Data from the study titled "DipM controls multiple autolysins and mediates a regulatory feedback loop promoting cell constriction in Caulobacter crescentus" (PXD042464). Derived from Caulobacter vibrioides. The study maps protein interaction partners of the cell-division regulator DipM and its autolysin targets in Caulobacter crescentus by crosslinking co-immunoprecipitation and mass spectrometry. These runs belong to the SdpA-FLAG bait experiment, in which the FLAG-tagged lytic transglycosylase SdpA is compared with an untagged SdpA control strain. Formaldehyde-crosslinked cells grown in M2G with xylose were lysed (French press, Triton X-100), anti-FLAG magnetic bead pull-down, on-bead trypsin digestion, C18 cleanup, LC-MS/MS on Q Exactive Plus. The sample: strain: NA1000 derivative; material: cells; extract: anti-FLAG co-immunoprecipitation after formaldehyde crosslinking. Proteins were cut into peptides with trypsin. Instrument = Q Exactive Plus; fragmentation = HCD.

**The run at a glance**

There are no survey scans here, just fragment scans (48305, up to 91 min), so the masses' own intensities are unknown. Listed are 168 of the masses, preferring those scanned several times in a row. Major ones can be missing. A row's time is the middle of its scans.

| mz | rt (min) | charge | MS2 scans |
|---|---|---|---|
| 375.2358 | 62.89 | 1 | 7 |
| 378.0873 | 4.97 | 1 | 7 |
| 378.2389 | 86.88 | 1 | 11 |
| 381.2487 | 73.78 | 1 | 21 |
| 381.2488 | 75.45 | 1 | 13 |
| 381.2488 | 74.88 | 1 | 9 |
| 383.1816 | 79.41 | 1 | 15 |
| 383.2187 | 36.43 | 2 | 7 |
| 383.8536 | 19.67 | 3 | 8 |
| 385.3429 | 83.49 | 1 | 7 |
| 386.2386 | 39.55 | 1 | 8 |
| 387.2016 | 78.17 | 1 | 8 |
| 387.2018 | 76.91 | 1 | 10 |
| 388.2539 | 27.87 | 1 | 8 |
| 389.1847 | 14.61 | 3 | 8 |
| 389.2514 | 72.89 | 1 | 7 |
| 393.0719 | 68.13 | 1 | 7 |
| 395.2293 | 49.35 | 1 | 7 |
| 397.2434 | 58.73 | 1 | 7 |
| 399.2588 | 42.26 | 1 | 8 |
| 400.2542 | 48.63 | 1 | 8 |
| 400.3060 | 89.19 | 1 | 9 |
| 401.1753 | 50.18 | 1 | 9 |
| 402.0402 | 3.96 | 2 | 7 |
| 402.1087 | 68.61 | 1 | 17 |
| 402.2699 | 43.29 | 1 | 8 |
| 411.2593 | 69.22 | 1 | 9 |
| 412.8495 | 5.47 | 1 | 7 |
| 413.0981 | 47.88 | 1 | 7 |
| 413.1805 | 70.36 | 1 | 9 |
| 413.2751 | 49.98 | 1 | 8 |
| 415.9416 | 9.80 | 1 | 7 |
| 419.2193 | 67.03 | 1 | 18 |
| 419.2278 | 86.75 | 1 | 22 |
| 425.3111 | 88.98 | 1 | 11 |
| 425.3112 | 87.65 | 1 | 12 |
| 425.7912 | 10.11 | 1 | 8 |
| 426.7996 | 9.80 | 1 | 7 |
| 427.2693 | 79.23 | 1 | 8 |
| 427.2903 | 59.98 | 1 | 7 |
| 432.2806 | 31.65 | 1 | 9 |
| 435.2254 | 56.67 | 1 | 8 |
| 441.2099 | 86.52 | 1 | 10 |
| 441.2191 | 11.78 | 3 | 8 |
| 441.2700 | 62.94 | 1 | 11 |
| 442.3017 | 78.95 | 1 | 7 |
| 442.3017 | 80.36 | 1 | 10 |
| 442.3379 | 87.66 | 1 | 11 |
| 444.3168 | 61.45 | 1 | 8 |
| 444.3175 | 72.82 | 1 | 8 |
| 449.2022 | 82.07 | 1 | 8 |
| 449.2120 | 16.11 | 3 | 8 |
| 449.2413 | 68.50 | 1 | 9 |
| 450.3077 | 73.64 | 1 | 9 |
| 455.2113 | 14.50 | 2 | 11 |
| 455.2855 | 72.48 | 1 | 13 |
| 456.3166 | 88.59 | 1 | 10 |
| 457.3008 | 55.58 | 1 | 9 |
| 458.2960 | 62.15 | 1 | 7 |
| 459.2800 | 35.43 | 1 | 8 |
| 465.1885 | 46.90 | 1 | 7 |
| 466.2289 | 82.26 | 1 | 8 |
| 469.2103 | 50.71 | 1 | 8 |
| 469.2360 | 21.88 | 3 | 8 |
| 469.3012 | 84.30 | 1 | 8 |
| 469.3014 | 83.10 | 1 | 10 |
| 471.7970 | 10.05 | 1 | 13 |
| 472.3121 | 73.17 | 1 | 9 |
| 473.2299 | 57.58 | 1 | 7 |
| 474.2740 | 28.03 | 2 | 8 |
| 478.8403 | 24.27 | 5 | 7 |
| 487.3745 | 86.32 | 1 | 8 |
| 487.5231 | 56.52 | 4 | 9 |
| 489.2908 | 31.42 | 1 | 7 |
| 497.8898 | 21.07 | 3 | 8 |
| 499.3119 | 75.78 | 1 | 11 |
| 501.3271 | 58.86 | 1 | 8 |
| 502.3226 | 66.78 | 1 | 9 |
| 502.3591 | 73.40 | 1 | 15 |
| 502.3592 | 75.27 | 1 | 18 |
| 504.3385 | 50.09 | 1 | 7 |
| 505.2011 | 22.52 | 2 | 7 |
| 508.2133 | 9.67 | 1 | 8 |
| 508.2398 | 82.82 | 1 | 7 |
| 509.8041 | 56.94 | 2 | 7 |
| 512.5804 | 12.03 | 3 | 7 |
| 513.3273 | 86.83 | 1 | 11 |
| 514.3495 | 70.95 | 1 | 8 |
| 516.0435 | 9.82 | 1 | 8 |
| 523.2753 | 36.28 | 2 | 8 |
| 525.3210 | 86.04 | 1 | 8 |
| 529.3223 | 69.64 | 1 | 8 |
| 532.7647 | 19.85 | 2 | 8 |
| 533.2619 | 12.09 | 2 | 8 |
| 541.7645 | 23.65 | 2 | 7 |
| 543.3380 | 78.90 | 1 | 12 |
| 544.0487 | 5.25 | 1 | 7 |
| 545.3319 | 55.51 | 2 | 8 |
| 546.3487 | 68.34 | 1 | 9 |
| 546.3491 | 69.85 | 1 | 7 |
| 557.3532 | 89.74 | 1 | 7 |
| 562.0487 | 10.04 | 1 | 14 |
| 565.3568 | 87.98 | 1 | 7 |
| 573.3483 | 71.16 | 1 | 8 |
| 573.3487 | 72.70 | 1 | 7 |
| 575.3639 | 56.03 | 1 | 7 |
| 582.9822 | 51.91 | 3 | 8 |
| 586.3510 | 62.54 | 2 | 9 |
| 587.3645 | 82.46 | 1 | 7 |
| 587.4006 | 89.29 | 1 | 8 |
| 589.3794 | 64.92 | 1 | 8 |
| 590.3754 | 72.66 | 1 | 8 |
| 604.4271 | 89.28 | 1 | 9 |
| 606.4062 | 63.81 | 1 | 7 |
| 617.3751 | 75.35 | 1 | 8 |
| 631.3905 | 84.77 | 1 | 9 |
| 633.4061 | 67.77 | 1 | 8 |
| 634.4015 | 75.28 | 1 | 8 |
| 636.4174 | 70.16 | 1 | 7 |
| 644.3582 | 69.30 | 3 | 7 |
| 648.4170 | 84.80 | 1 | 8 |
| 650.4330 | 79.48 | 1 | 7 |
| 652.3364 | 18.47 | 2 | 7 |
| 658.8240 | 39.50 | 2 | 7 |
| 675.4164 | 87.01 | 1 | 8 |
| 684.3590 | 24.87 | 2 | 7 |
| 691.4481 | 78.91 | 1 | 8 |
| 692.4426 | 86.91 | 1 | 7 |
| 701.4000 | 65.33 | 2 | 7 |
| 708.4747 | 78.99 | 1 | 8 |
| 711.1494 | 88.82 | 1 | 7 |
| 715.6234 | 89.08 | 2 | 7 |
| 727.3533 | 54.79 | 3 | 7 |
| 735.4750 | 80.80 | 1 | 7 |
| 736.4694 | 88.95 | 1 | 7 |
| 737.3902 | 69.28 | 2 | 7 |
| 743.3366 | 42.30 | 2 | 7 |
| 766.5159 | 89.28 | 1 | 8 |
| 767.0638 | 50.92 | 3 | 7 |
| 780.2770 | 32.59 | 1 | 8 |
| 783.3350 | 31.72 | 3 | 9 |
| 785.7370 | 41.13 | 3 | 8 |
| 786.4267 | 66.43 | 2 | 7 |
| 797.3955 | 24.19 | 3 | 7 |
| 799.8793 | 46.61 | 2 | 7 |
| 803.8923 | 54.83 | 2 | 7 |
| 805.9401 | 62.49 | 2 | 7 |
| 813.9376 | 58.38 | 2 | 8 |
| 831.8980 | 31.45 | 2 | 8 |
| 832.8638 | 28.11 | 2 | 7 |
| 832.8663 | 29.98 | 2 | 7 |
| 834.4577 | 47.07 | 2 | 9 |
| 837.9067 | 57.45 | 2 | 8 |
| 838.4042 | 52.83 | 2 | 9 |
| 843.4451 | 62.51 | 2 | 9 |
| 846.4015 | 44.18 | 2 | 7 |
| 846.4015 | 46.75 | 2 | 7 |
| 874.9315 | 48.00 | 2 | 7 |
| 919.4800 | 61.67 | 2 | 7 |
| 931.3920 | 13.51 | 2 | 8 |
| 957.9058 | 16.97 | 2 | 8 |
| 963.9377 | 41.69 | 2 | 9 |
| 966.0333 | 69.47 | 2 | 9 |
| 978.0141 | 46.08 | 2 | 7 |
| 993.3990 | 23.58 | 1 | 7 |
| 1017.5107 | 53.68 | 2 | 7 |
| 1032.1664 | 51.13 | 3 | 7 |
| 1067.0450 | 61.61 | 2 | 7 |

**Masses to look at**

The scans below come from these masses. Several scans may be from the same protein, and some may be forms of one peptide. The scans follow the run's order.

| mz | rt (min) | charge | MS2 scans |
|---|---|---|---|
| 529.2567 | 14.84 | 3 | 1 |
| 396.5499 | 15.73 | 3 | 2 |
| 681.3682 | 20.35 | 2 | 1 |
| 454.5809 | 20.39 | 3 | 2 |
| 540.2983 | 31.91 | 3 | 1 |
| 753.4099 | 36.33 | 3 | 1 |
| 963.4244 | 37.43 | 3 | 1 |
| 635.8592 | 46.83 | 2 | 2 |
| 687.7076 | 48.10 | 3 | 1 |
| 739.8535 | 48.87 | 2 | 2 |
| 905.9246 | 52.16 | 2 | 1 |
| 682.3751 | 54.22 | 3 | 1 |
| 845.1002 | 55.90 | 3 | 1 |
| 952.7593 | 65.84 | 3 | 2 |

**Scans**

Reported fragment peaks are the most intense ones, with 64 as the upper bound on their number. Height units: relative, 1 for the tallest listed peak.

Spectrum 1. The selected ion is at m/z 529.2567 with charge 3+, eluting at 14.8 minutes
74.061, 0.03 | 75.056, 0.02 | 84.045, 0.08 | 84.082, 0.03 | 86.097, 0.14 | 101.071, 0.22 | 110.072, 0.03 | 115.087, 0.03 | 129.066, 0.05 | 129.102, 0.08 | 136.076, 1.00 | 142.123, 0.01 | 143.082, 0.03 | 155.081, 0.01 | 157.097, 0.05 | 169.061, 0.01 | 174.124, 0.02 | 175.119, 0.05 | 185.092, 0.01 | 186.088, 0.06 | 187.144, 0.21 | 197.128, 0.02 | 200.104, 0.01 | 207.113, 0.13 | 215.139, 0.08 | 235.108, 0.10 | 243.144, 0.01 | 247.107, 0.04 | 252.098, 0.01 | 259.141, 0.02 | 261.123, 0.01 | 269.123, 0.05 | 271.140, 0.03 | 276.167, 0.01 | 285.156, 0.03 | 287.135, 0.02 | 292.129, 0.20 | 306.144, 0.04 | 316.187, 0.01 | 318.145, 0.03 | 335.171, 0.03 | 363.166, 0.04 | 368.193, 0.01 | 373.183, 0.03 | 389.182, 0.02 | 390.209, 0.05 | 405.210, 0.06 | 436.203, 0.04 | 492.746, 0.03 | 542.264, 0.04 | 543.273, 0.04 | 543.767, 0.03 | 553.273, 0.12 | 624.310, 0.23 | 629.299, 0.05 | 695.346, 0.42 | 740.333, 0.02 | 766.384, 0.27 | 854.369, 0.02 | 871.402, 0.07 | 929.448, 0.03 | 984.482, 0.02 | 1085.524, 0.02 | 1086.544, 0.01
Top hit: AQATLYYQQSQER
Match confidence: likely, 70%
From: Cobalt-zinc-cadmium resistance protein czcC (CCNA_02471, A0A0H3CAK6), if the peptide is right
Fragment annotation:
  74.061 imm T
  84.045 imm E-H2O
  86.097 imm L/I
  101.071 imm Q
  136.076 imm Y
  175.119 y1
  200.104 b2
  243.144 a3
  271.140 b3
  287.135 y2-NH3
  629.299 y5-H2O
Probable second peptide in the scan: GAYAAAYNTR, charge 2, m/z 529.26; its peaks: b2 129.066, y2 276.167, b3 292.129, b4 363.166, y3 390.209, y4 553.273, y5 624.310, y6 695.346, y7 766.384, y8 929.448

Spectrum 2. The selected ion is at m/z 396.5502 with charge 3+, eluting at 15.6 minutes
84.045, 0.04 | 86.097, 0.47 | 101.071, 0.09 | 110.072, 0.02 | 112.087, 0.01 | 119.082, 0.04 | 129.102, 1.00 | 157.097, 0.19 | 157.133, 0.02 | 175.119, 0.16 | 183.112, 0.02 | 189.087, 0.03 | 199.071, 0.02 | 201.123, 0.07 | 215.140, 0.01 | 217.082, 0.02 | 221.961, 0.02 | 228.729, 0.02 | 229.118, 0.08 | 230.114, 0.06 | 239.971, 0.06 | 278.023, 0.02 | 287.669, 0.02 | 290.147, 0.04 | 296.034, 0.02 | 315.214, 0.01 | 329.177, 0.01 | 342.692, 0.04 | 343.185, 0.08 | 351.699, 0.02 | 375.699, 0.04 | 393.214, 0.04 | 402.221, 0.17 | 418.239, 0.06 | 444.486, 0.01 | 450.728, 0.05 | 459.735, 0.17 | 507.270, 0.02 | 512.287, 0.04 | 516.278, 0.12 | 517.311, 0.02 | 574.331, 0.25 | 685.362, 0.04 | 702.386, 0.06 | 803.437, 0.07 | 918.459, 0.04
Top hit: GVLDTQGVKDR
Match confidence: confident, 99%
From: Small ribosomal subunit protein uS12 (rpsL, B8H416)
Fragment annotation:
  84.045 imm Q-NH3
  86.097 imm L/I
  101.071 imm Q
  112.087 imm R-NH3
  129.102 a2
  157.097 b2
  175.119 y1
  189.087 internal DT-CO
  199.071 internal DT-H2O
  201.123 internal LD-CO
  217.082 internal DT
  229.118 internal LD
  230.114 internal TQ
  287.669 y5++
  290.147 y2
  342.692 y6-H2O++
  343.185 y6-NH3++
  351.699 y6++
  393.214 y7-H2O++
  402.221 y7++
  418.239 y3
  450.728 y8-H2O++
  459.735 y8++
  507.270 b10++
  516.278 y9++
  517.311 y4
  574.331 y5
  685.362 y6-NH3
  702.386 y6
  803.437 y7
  918.459 y8

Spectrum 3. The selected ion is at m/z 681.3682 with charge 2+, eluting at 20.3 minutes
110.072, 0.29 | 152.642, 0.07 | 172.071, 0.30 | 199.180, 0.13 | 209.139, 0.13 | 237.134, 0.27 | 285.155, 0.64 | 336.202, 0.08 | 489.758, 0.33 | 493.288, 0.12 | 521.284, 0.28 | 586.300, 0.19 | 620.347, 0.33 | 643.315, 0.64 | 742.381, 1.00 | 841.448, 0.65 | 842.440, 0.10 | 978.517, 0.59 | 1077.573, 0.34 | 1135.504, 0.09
Top hit: NGIVHVVGPEQGR
Match confidence: confident, 99%
From: 3-isopropylmalate dehydratase large subunit (leuC, B8GY66)
Fragment annotation:
  110.072 imm H
  172.071 b2
  209.139 internal VH-CO
  237.134 internal VH
  285.155 b3
  336.202 internal VHV
  489.758 y9++
  493.288 a5
  521.284 b5
  586.300 y5
  620.347 b6
  643.315 y6
  742.381 y7
  841.448 y8
  978.517 y9
  1077.573 y10

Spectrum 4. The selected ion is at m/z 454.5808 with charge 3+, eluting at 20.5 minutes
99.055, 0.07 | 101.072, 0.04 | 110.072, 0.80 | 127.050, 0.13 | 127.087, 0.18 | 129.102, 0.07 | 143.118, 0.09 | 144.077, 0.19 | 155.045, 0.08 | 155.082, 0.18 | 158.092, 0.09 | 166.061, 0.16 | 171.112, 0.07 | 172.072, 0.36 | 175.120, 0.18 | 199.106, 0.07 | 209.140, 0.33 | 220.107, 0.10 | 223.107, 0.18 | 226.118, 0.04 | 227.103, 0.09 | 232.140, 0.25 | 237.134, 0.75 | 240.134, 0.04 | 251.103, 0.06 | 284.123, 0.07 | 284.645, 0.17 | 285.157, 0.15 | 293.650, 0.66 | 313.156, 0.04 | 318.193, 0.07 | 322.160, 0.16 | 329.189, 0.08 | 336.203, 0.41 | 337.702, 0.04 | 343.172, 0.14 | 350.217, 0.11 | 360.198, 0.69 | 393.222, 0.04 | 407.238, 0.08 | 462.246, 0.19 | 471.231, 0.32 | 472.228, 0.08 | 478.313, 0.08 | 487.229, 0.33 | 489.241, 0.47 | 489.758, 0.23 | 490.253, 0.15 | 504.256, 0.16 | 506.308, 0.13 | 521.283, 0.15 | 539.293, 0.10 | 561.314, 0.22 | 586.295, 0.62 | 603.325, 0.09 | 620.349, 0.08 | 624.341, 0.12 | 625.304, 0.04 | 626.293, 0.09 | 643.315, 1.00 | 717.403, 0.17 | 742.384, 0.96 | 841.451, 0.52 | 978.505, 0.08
Same neutral mass as scan 3, at another charge and at about the same time. Recurring here: that scan's b5, b6, y5, y6, y7, y8, y9 and y9++.
Top hit: NGIVHVVGPEQGR
Match confidence: confident, 99%
From: 3-isopropylmalate dehydratase large subunit (leuC, B8GY66)
Fragment annotation:
  101.072 imm Q
  110.072 imm H
  127.087 internal GP-CO
  143.118 internal GI-CO
  144.077 a2
  155.045 b2-NH3
  155.082 internal GP
  158.092 y1-NH3
  171.112 internal GI
  172.072 b2
  175.120 y1
  199.106 internal PE-CO
  209.140 internal VH-CO
  227.103 internal PE
  232.140 y2
  237.134 internal VH
  284.123 internal GPE
  284.645 y5-H2O++
  285.157 b3
  293.650 y5++
  313.156 y6-H2O++
  322.160 y6++
  336.203 internal VHV
  343.172 y3-NH3
  350.217 internal IVH
  360.198 y3
  393.222 internal HVVG
  407.238 internal GIVH
  471.231 y4-H2O
  489.241 y4
  489.758 y9++
  504.256 b5-NH3
  521.283 b5
  539.293 y10++
  586.295 y5
  603.325 b6-NH3
  620.349 b6
  624.341 y12++
  625.304 y6-H2O
  626.293 y6-NH3
  643.315 y6
  742.384 y7
  841.451 y8
  978.505 y9

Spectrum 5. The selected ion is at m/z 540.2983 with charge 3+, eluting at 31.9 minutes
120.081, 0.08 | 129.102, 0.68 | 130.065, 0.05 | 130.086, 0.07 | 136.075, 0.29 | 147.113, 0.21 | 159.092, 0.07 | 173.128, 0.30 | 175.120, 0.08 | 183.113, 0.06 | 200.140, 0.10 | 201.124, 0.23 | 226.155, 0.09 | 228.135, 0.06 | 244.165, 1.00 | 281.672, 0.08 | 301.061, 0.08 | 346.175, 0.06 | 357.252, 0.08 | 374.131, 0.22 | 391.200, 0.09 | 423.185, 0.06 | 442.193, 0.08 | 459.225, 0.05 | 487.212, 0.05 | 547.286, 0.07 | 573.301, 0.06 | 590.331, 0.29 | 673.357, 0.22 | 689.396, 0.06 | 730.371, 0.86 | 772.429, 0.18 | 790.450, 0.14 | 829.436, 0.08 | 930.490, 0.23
Top hit: AKLNYVTVGSNDLPK
Match confidence: confident, 99%
From: Glyoxalase family protein (CCNA_00157, A0A0H3C5B2)
Fragment annotation:
  129.102 y1-H2O
  130.086 y1-NH3
  136.075 imm Y
  147.113 y1
  173.128 internal VT-CO
  183.113 b2-NH3
  200.140 b2
  201.124 internal VT
  226.155 y2-H2O
  228.135 internal LN
  244.165 y2
  357.252 y3
  374.131 internal GSND
  391.200 internal LNY
  573.301 b5-NH3
  590.331 b5
  673.357 y6
  689.396 b6
  730.371 y7
  772.429 b7-H2O
  790.450 b7
  829.436 y8
  930.490 y9

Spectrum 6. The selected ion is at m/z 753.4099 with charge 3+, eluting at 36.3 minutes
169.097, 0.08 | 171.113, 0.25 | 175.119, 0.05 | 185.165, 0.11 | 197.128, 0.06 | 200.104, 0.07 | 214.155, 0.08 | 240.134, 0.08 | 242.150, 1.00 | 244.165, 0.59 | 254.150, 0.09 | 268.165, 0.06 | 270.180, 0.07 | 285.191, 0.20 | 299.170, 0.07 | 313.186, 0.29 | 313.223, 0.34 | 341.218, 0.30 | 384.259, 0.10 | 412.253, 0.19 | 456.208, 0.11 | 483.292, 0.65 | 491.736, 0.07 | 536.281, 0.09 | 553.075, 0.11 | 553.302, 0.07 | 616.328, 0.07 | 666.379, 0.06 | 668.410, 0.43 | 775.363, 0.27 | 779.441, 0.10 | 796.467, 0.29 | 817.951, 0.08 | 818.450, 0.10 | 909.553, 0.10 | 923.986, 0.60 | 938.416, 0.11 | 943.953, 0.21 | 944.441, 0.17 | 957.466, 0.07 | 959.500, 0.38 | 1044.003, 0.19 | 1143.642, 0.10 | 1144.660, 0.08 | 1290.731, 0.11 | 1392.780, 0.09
Top hit: AGLVAPDDKTFAYIQGKPAAPK
Match confidence: confident, 99%
From: 3-isopropylmalate dehydratase large subunit (leuC, B8GY66)
Fragment annotation:
  169.097 internal AP
  171.113 internal GL
  214.155 a3
  240.134 internal PAA
  242.150 b3
  244.165 y2
  268.165 internal VAP
  270.180 internal GLV
  299.170 internal IQG
  313.223 a4
  341.218 b4
  384.259 a5
  412.253 b5
  456.208 internal PDDK
  483.292 y5
  668.410 y7
  779.441 y8-NH3
  796.467 y8
  817.951 y15++
  818.450 y15++ M+1
  909.553 y9
  923.986 y17++
  959.500 y18++
  1143.642 y11
  1290.731 y12

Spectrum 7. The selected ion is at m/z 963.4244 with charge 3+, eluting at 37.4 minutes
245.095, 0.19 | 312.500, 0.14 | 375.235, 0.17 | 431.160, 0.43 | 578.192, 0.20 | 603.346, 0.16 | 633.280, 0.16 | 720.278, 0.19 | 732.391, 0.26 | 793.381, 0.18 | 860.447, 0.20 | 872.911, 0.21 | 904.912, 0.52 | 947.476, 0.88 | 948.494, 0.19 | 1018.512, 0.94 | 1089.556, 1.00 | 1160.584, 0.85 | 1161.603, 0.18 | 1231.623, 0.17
Top hit: ISSSEEFEGNPM(ox)ADM(ox)AAAASQEVELSR
Match confidence: probable, 90%
From: TonB accessory protein exbB (exbB, A0A0H3CAE9)
Fragment annotation:
  245.095 internal PM(ox)
  375.235 y3
  431.160 internal PM(ox)AD
  578.192 internal PM(ox)ADM(ox)
  603.346 y5
  633.280 b6
  732.391 y6
  860.447 y7
  872.911 y17-CH4SO++
  904.912 y17++
  947.476 y8
  1018.512 y9
  1089.556 y10
  1160.584 y11
  1231.623 y12

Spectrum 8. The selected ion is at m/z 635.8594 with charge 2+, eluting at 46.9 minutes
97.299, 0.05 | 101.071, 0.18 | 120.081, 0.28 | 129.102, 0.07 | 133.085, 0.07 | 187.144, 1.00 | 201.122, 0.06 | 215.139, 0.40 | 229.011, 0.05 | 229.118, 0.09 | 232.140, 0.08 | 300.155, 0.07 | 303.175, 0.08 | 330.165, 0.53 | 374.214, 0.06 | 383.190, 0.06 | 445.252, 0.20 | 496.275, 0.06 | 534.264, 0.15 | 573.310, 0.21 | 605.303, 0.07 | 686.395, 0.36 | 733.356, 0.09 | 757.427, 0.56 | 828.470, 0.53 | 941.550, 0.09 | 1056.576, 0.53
Top hit: TLDLAAIQAAAGR
Match confidence: confident, 99%
From: L-threonine dehydratase catabolic TdcB (CCNA_03750, A0A0H3CE74)
Fragment annotation:
  101.071 imm Q
  187.144 a2
  201.122 internal LD-CO
  215.139 b2
  229.118 internal LD
  232.140 y2
  300.155 internal DLA
  303.175 y3
  330.165 b3
  374.214 y4
  445.252 y5
  496.275 b5-H2O
  573.310 y6
  686.395 y7
  757.427 y8
  828.470 y9
  941.550 y10
  1056.576 y11

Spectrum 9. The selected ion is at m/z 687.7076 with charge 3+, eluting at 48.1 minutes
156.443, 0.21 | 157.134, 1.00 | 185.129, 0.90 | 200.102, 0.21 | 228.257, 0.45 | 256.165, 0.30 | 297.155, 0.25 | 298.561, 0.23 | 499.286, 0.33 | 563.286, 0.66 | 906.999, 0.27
Top hit: IAAAQAAGLFKDEIVPM(ox)ATK
Match confidence: possible, 60%
From: acetyl-CoA C-acyltransferase (CCNA_03575, A0A0H3CFB3), if the peptide is right
Fragment annotation:
  157.134 a2
  185.129 b2
  200.102 internal AQ
  256.165 b3
  499.286 y5-CH4SO
  563.286 y5

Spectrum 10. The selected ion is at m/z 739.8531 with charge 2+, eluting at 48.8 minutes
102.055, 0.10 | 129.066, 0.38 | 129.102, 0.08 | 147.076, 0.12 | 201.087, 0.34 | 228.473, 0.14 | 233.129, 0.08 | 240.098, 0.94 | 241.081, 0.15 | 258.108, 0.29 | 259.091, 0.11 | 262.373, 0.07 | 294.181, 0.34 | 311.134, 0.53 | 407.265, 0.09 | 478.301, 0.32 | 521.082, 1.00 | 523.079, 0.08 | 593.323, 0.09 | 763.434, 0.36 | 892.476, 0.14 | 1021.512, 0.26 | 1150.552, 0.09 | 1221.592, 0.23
Top hit: EQAEEEGLDAIFK
Match confidence: confident, 99%
From: 3-isopropylmalate dehydratase large subunit (leuC, B8GY66)
Fragment annotation:
  102.055 a1
  129.102 y1-H2O
  201.087 internal AE
  240.098 b2-H2O
  241.081 b2-NH3
  258.108 b2
  259.091 internal EE
  294.181 y2
  311.134 b3-H2O
  407.265 y3
  478.301 y4
  593.323 y5
  763.434 y7
  892.476 y8
  1021.512 y9
  1150.552 y10
  1221.592 y11

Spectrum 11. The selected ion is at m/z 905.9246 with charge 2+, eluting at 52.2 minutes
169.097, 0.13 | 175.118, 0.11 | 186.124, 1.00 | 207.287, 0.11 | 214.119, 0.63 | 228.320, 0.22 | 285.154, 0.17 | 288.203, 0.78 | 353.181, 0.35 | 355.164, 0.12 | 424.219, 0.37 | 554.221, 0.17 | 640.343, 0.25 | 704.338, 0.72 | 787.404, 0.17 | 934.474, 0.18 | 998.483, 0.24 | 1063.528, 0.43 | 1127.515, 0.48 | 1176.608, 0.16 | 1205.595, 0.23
Top hit: NVADNGIEFFPM(ox)GDIR
Match confidence: probable, 90%
From: 3-isopropylmalate dehydratase large subunit (leuC, B8GY66)
Fragment annotation:
  175.118 y1
  186.124 a2
  214.119 b2
  285.154 b3
  288.203 y2
  554.221 b6-NH3
  640.343 y6-CH4SO
  704.338 y6
  787.404 y7-CH4SO
  934.474 y8-CH4SO
  998.483 y8
  1127.515 y9
  1176.608 y10-CH4SO

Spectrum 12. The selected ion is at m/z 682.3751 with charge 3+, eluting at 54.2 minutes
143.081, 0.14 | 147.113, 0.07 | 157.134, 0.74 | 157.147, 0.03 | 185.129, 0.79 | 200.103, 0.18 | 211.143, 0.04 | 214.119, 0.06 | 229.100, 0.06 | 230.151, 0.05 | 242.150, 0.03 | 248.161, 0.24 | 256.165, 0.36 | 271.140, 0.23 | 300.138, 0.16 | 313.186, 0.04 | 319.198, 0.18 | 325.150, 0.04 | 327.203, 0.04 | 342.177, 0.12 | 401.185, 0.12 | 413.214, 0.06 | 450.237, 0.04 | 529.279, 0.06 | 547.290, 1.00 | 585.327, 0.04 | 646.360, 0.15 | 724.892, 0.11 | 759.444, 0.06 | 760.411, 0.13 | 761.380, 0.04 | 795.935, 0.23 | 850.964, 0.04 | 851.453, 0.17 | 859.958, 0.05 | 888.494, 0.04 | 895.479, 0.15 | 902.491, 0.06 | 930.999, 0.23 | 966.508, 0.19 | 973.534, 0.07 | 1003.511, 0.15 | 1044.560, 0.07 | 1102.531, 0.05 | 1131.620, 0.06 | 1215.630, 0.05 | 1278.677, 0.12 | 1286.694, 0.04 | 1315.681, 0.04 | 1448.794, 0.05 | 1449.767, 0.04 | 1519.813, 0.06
Top hit: IAAAQAAGLFKDEIVPMATK
Match confidence: confident, 99%
From: acetyl-CoA C-acyltransferase (CCNA_03575, A0A0H3CFB3)
Fragment annotation:
  143.081 internal AA
  147.113 y1
  157.134 a2
  185.129 b2
  200.103 internal AQ
  214.119 internal AAA
  229.100 internal PM
  230.151 y2-H2O
  242.150 internal AGL
  248.161 y2
  256.165 b3
  271.140 internal AAQ
  300.138 internal PMA
  313.186 internal AAGL
  319.198 y3
  327.203 b4
  342.177 internal AAAQ
  401.185 internal PMAT
  450.237 y4
  529.279 y5-H2O
  547.290 y5
  646.360 y6
  724.892 y13++
  759.444 y7
  760.411 y14++
  795.935 y15++
  850.964 y16-H2O++
  851.453 y16-NH3++
  859.958 y16++
  888.494 y8
  895.479 y17++
  930.999 y18++
  966.508 y19++
  1003.511 y9
  1131.620 y10
  1278.677 y11
  1448.794 y13
  1519.813 y14

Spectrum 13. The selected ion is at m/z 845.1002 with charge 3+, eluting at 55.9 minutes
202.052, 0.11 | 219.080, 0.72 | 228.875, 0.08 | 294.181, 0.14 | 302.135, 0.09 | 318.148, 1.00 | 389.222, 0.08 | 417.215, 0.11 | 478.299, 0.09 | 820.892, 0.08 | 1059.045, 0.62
Top hit: AM(ox)VVPGSGLVKEQAEEEGLDAIFK
Match confidence: possible, 60%
From: 3-isopropylmalate dehydratase large subunit (leuC, B8GY66), if the peptide is right
Fragment annotation:
  219.080 b2
  294.181 y2
  318.148 b3
  389.222 a4
  417.215 b4
  478.299 y4
  1059.045 y20++

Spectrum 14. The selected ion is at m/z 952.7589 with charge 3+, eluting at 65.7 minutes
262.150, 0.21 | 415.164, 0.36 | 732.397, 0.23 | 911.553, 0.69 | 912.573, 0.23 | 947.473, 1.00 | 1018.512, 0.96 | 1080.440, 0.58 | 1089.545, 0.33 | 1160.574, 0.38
Compared with scan 7, this peptide measures about 32.00 Da lighter. Recurring here: scan 7's y8, y9, y10 and y11.
Top hit: ISSSEEFEGNPMADMAAAASQEVELSR
Match confidence: probable, 90%
From: TonB accessory protein exbB (exbB, A0A0H3CAE9)
Fragment annotation:
  262.150 y2
  415.164 internal PMAD
  947.473 y8
  1018.512 y9
  1080.440 b10
  1089.545 y10
  1160.574 y11

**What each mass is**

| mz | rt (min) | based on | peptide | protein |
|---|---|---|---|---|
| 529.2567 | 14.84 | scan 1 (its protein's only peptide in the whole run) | AQATLYYQQSQER (uncertain) | Cobalt-zinc-cadmium resistance protein czcC (A0A0H3CAK6), if the peptide is right (rests on one peptide) |
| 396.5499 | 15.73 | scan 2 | GVLDTQGVKDR | rpsL |
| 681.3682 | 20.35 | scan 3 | NGIVHVVGPEQGR | leuC |
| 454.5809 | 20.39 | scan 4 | NGIVHVVGPEQGR | leuC |
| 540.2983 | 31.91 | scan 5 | AKLNYVTVGSNDLPK | Glyoxalase family protein (A0A0H3C5B2) |
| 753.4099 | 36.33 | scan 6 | AGLVAPDDKTFAYIQGKPAAPK | leuC |
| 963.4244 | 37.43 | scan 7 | ISSSEEFEGNPM(ox)ADM(ox)AAAASQEVELSR | exbB |
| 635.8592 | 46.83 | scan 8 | TLDLAAIQAAAGR | L-threonine dehydratase catabolic TdcB (A0A0H3CE74) |
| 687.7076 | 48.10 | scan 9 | IAAAQAAGLFKDEIVPM(ox)ATK (uncertain) | acetyl-CoA C-acyltransferase (A0A0H3CFB3), if the peptide is right |
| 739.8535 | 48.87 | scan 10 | EQAEEEGLDAIFK | leuC |
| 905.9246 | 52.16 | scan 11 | NVADNGIEFFPM(ox)GDIR | leuC |
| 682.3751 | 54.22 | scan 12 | IAAAQAAGLFKDEIVPMATK | acetyl-CoA C-acyltransferase (A0A0H3CFB3) |
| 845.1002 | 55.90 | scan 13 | AM(ox)VVPGSGLVKEQAEEEGLDAIFK (uncertain) | leuC, if the peptide is right |
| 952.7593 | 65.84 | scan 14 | ISSSEEFEGNPMADMAAAASQEVELSR | exbB |

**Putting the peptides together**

- Scans 3, 4, 6, 10 and 11: 4 peptides of 3-isopropylmalate dehydratase large subunit (leuC, B8GY66). These scans cover residues 92-120, 233-254 and 392-404 of its 479 residues. Scan 13 may belong here too.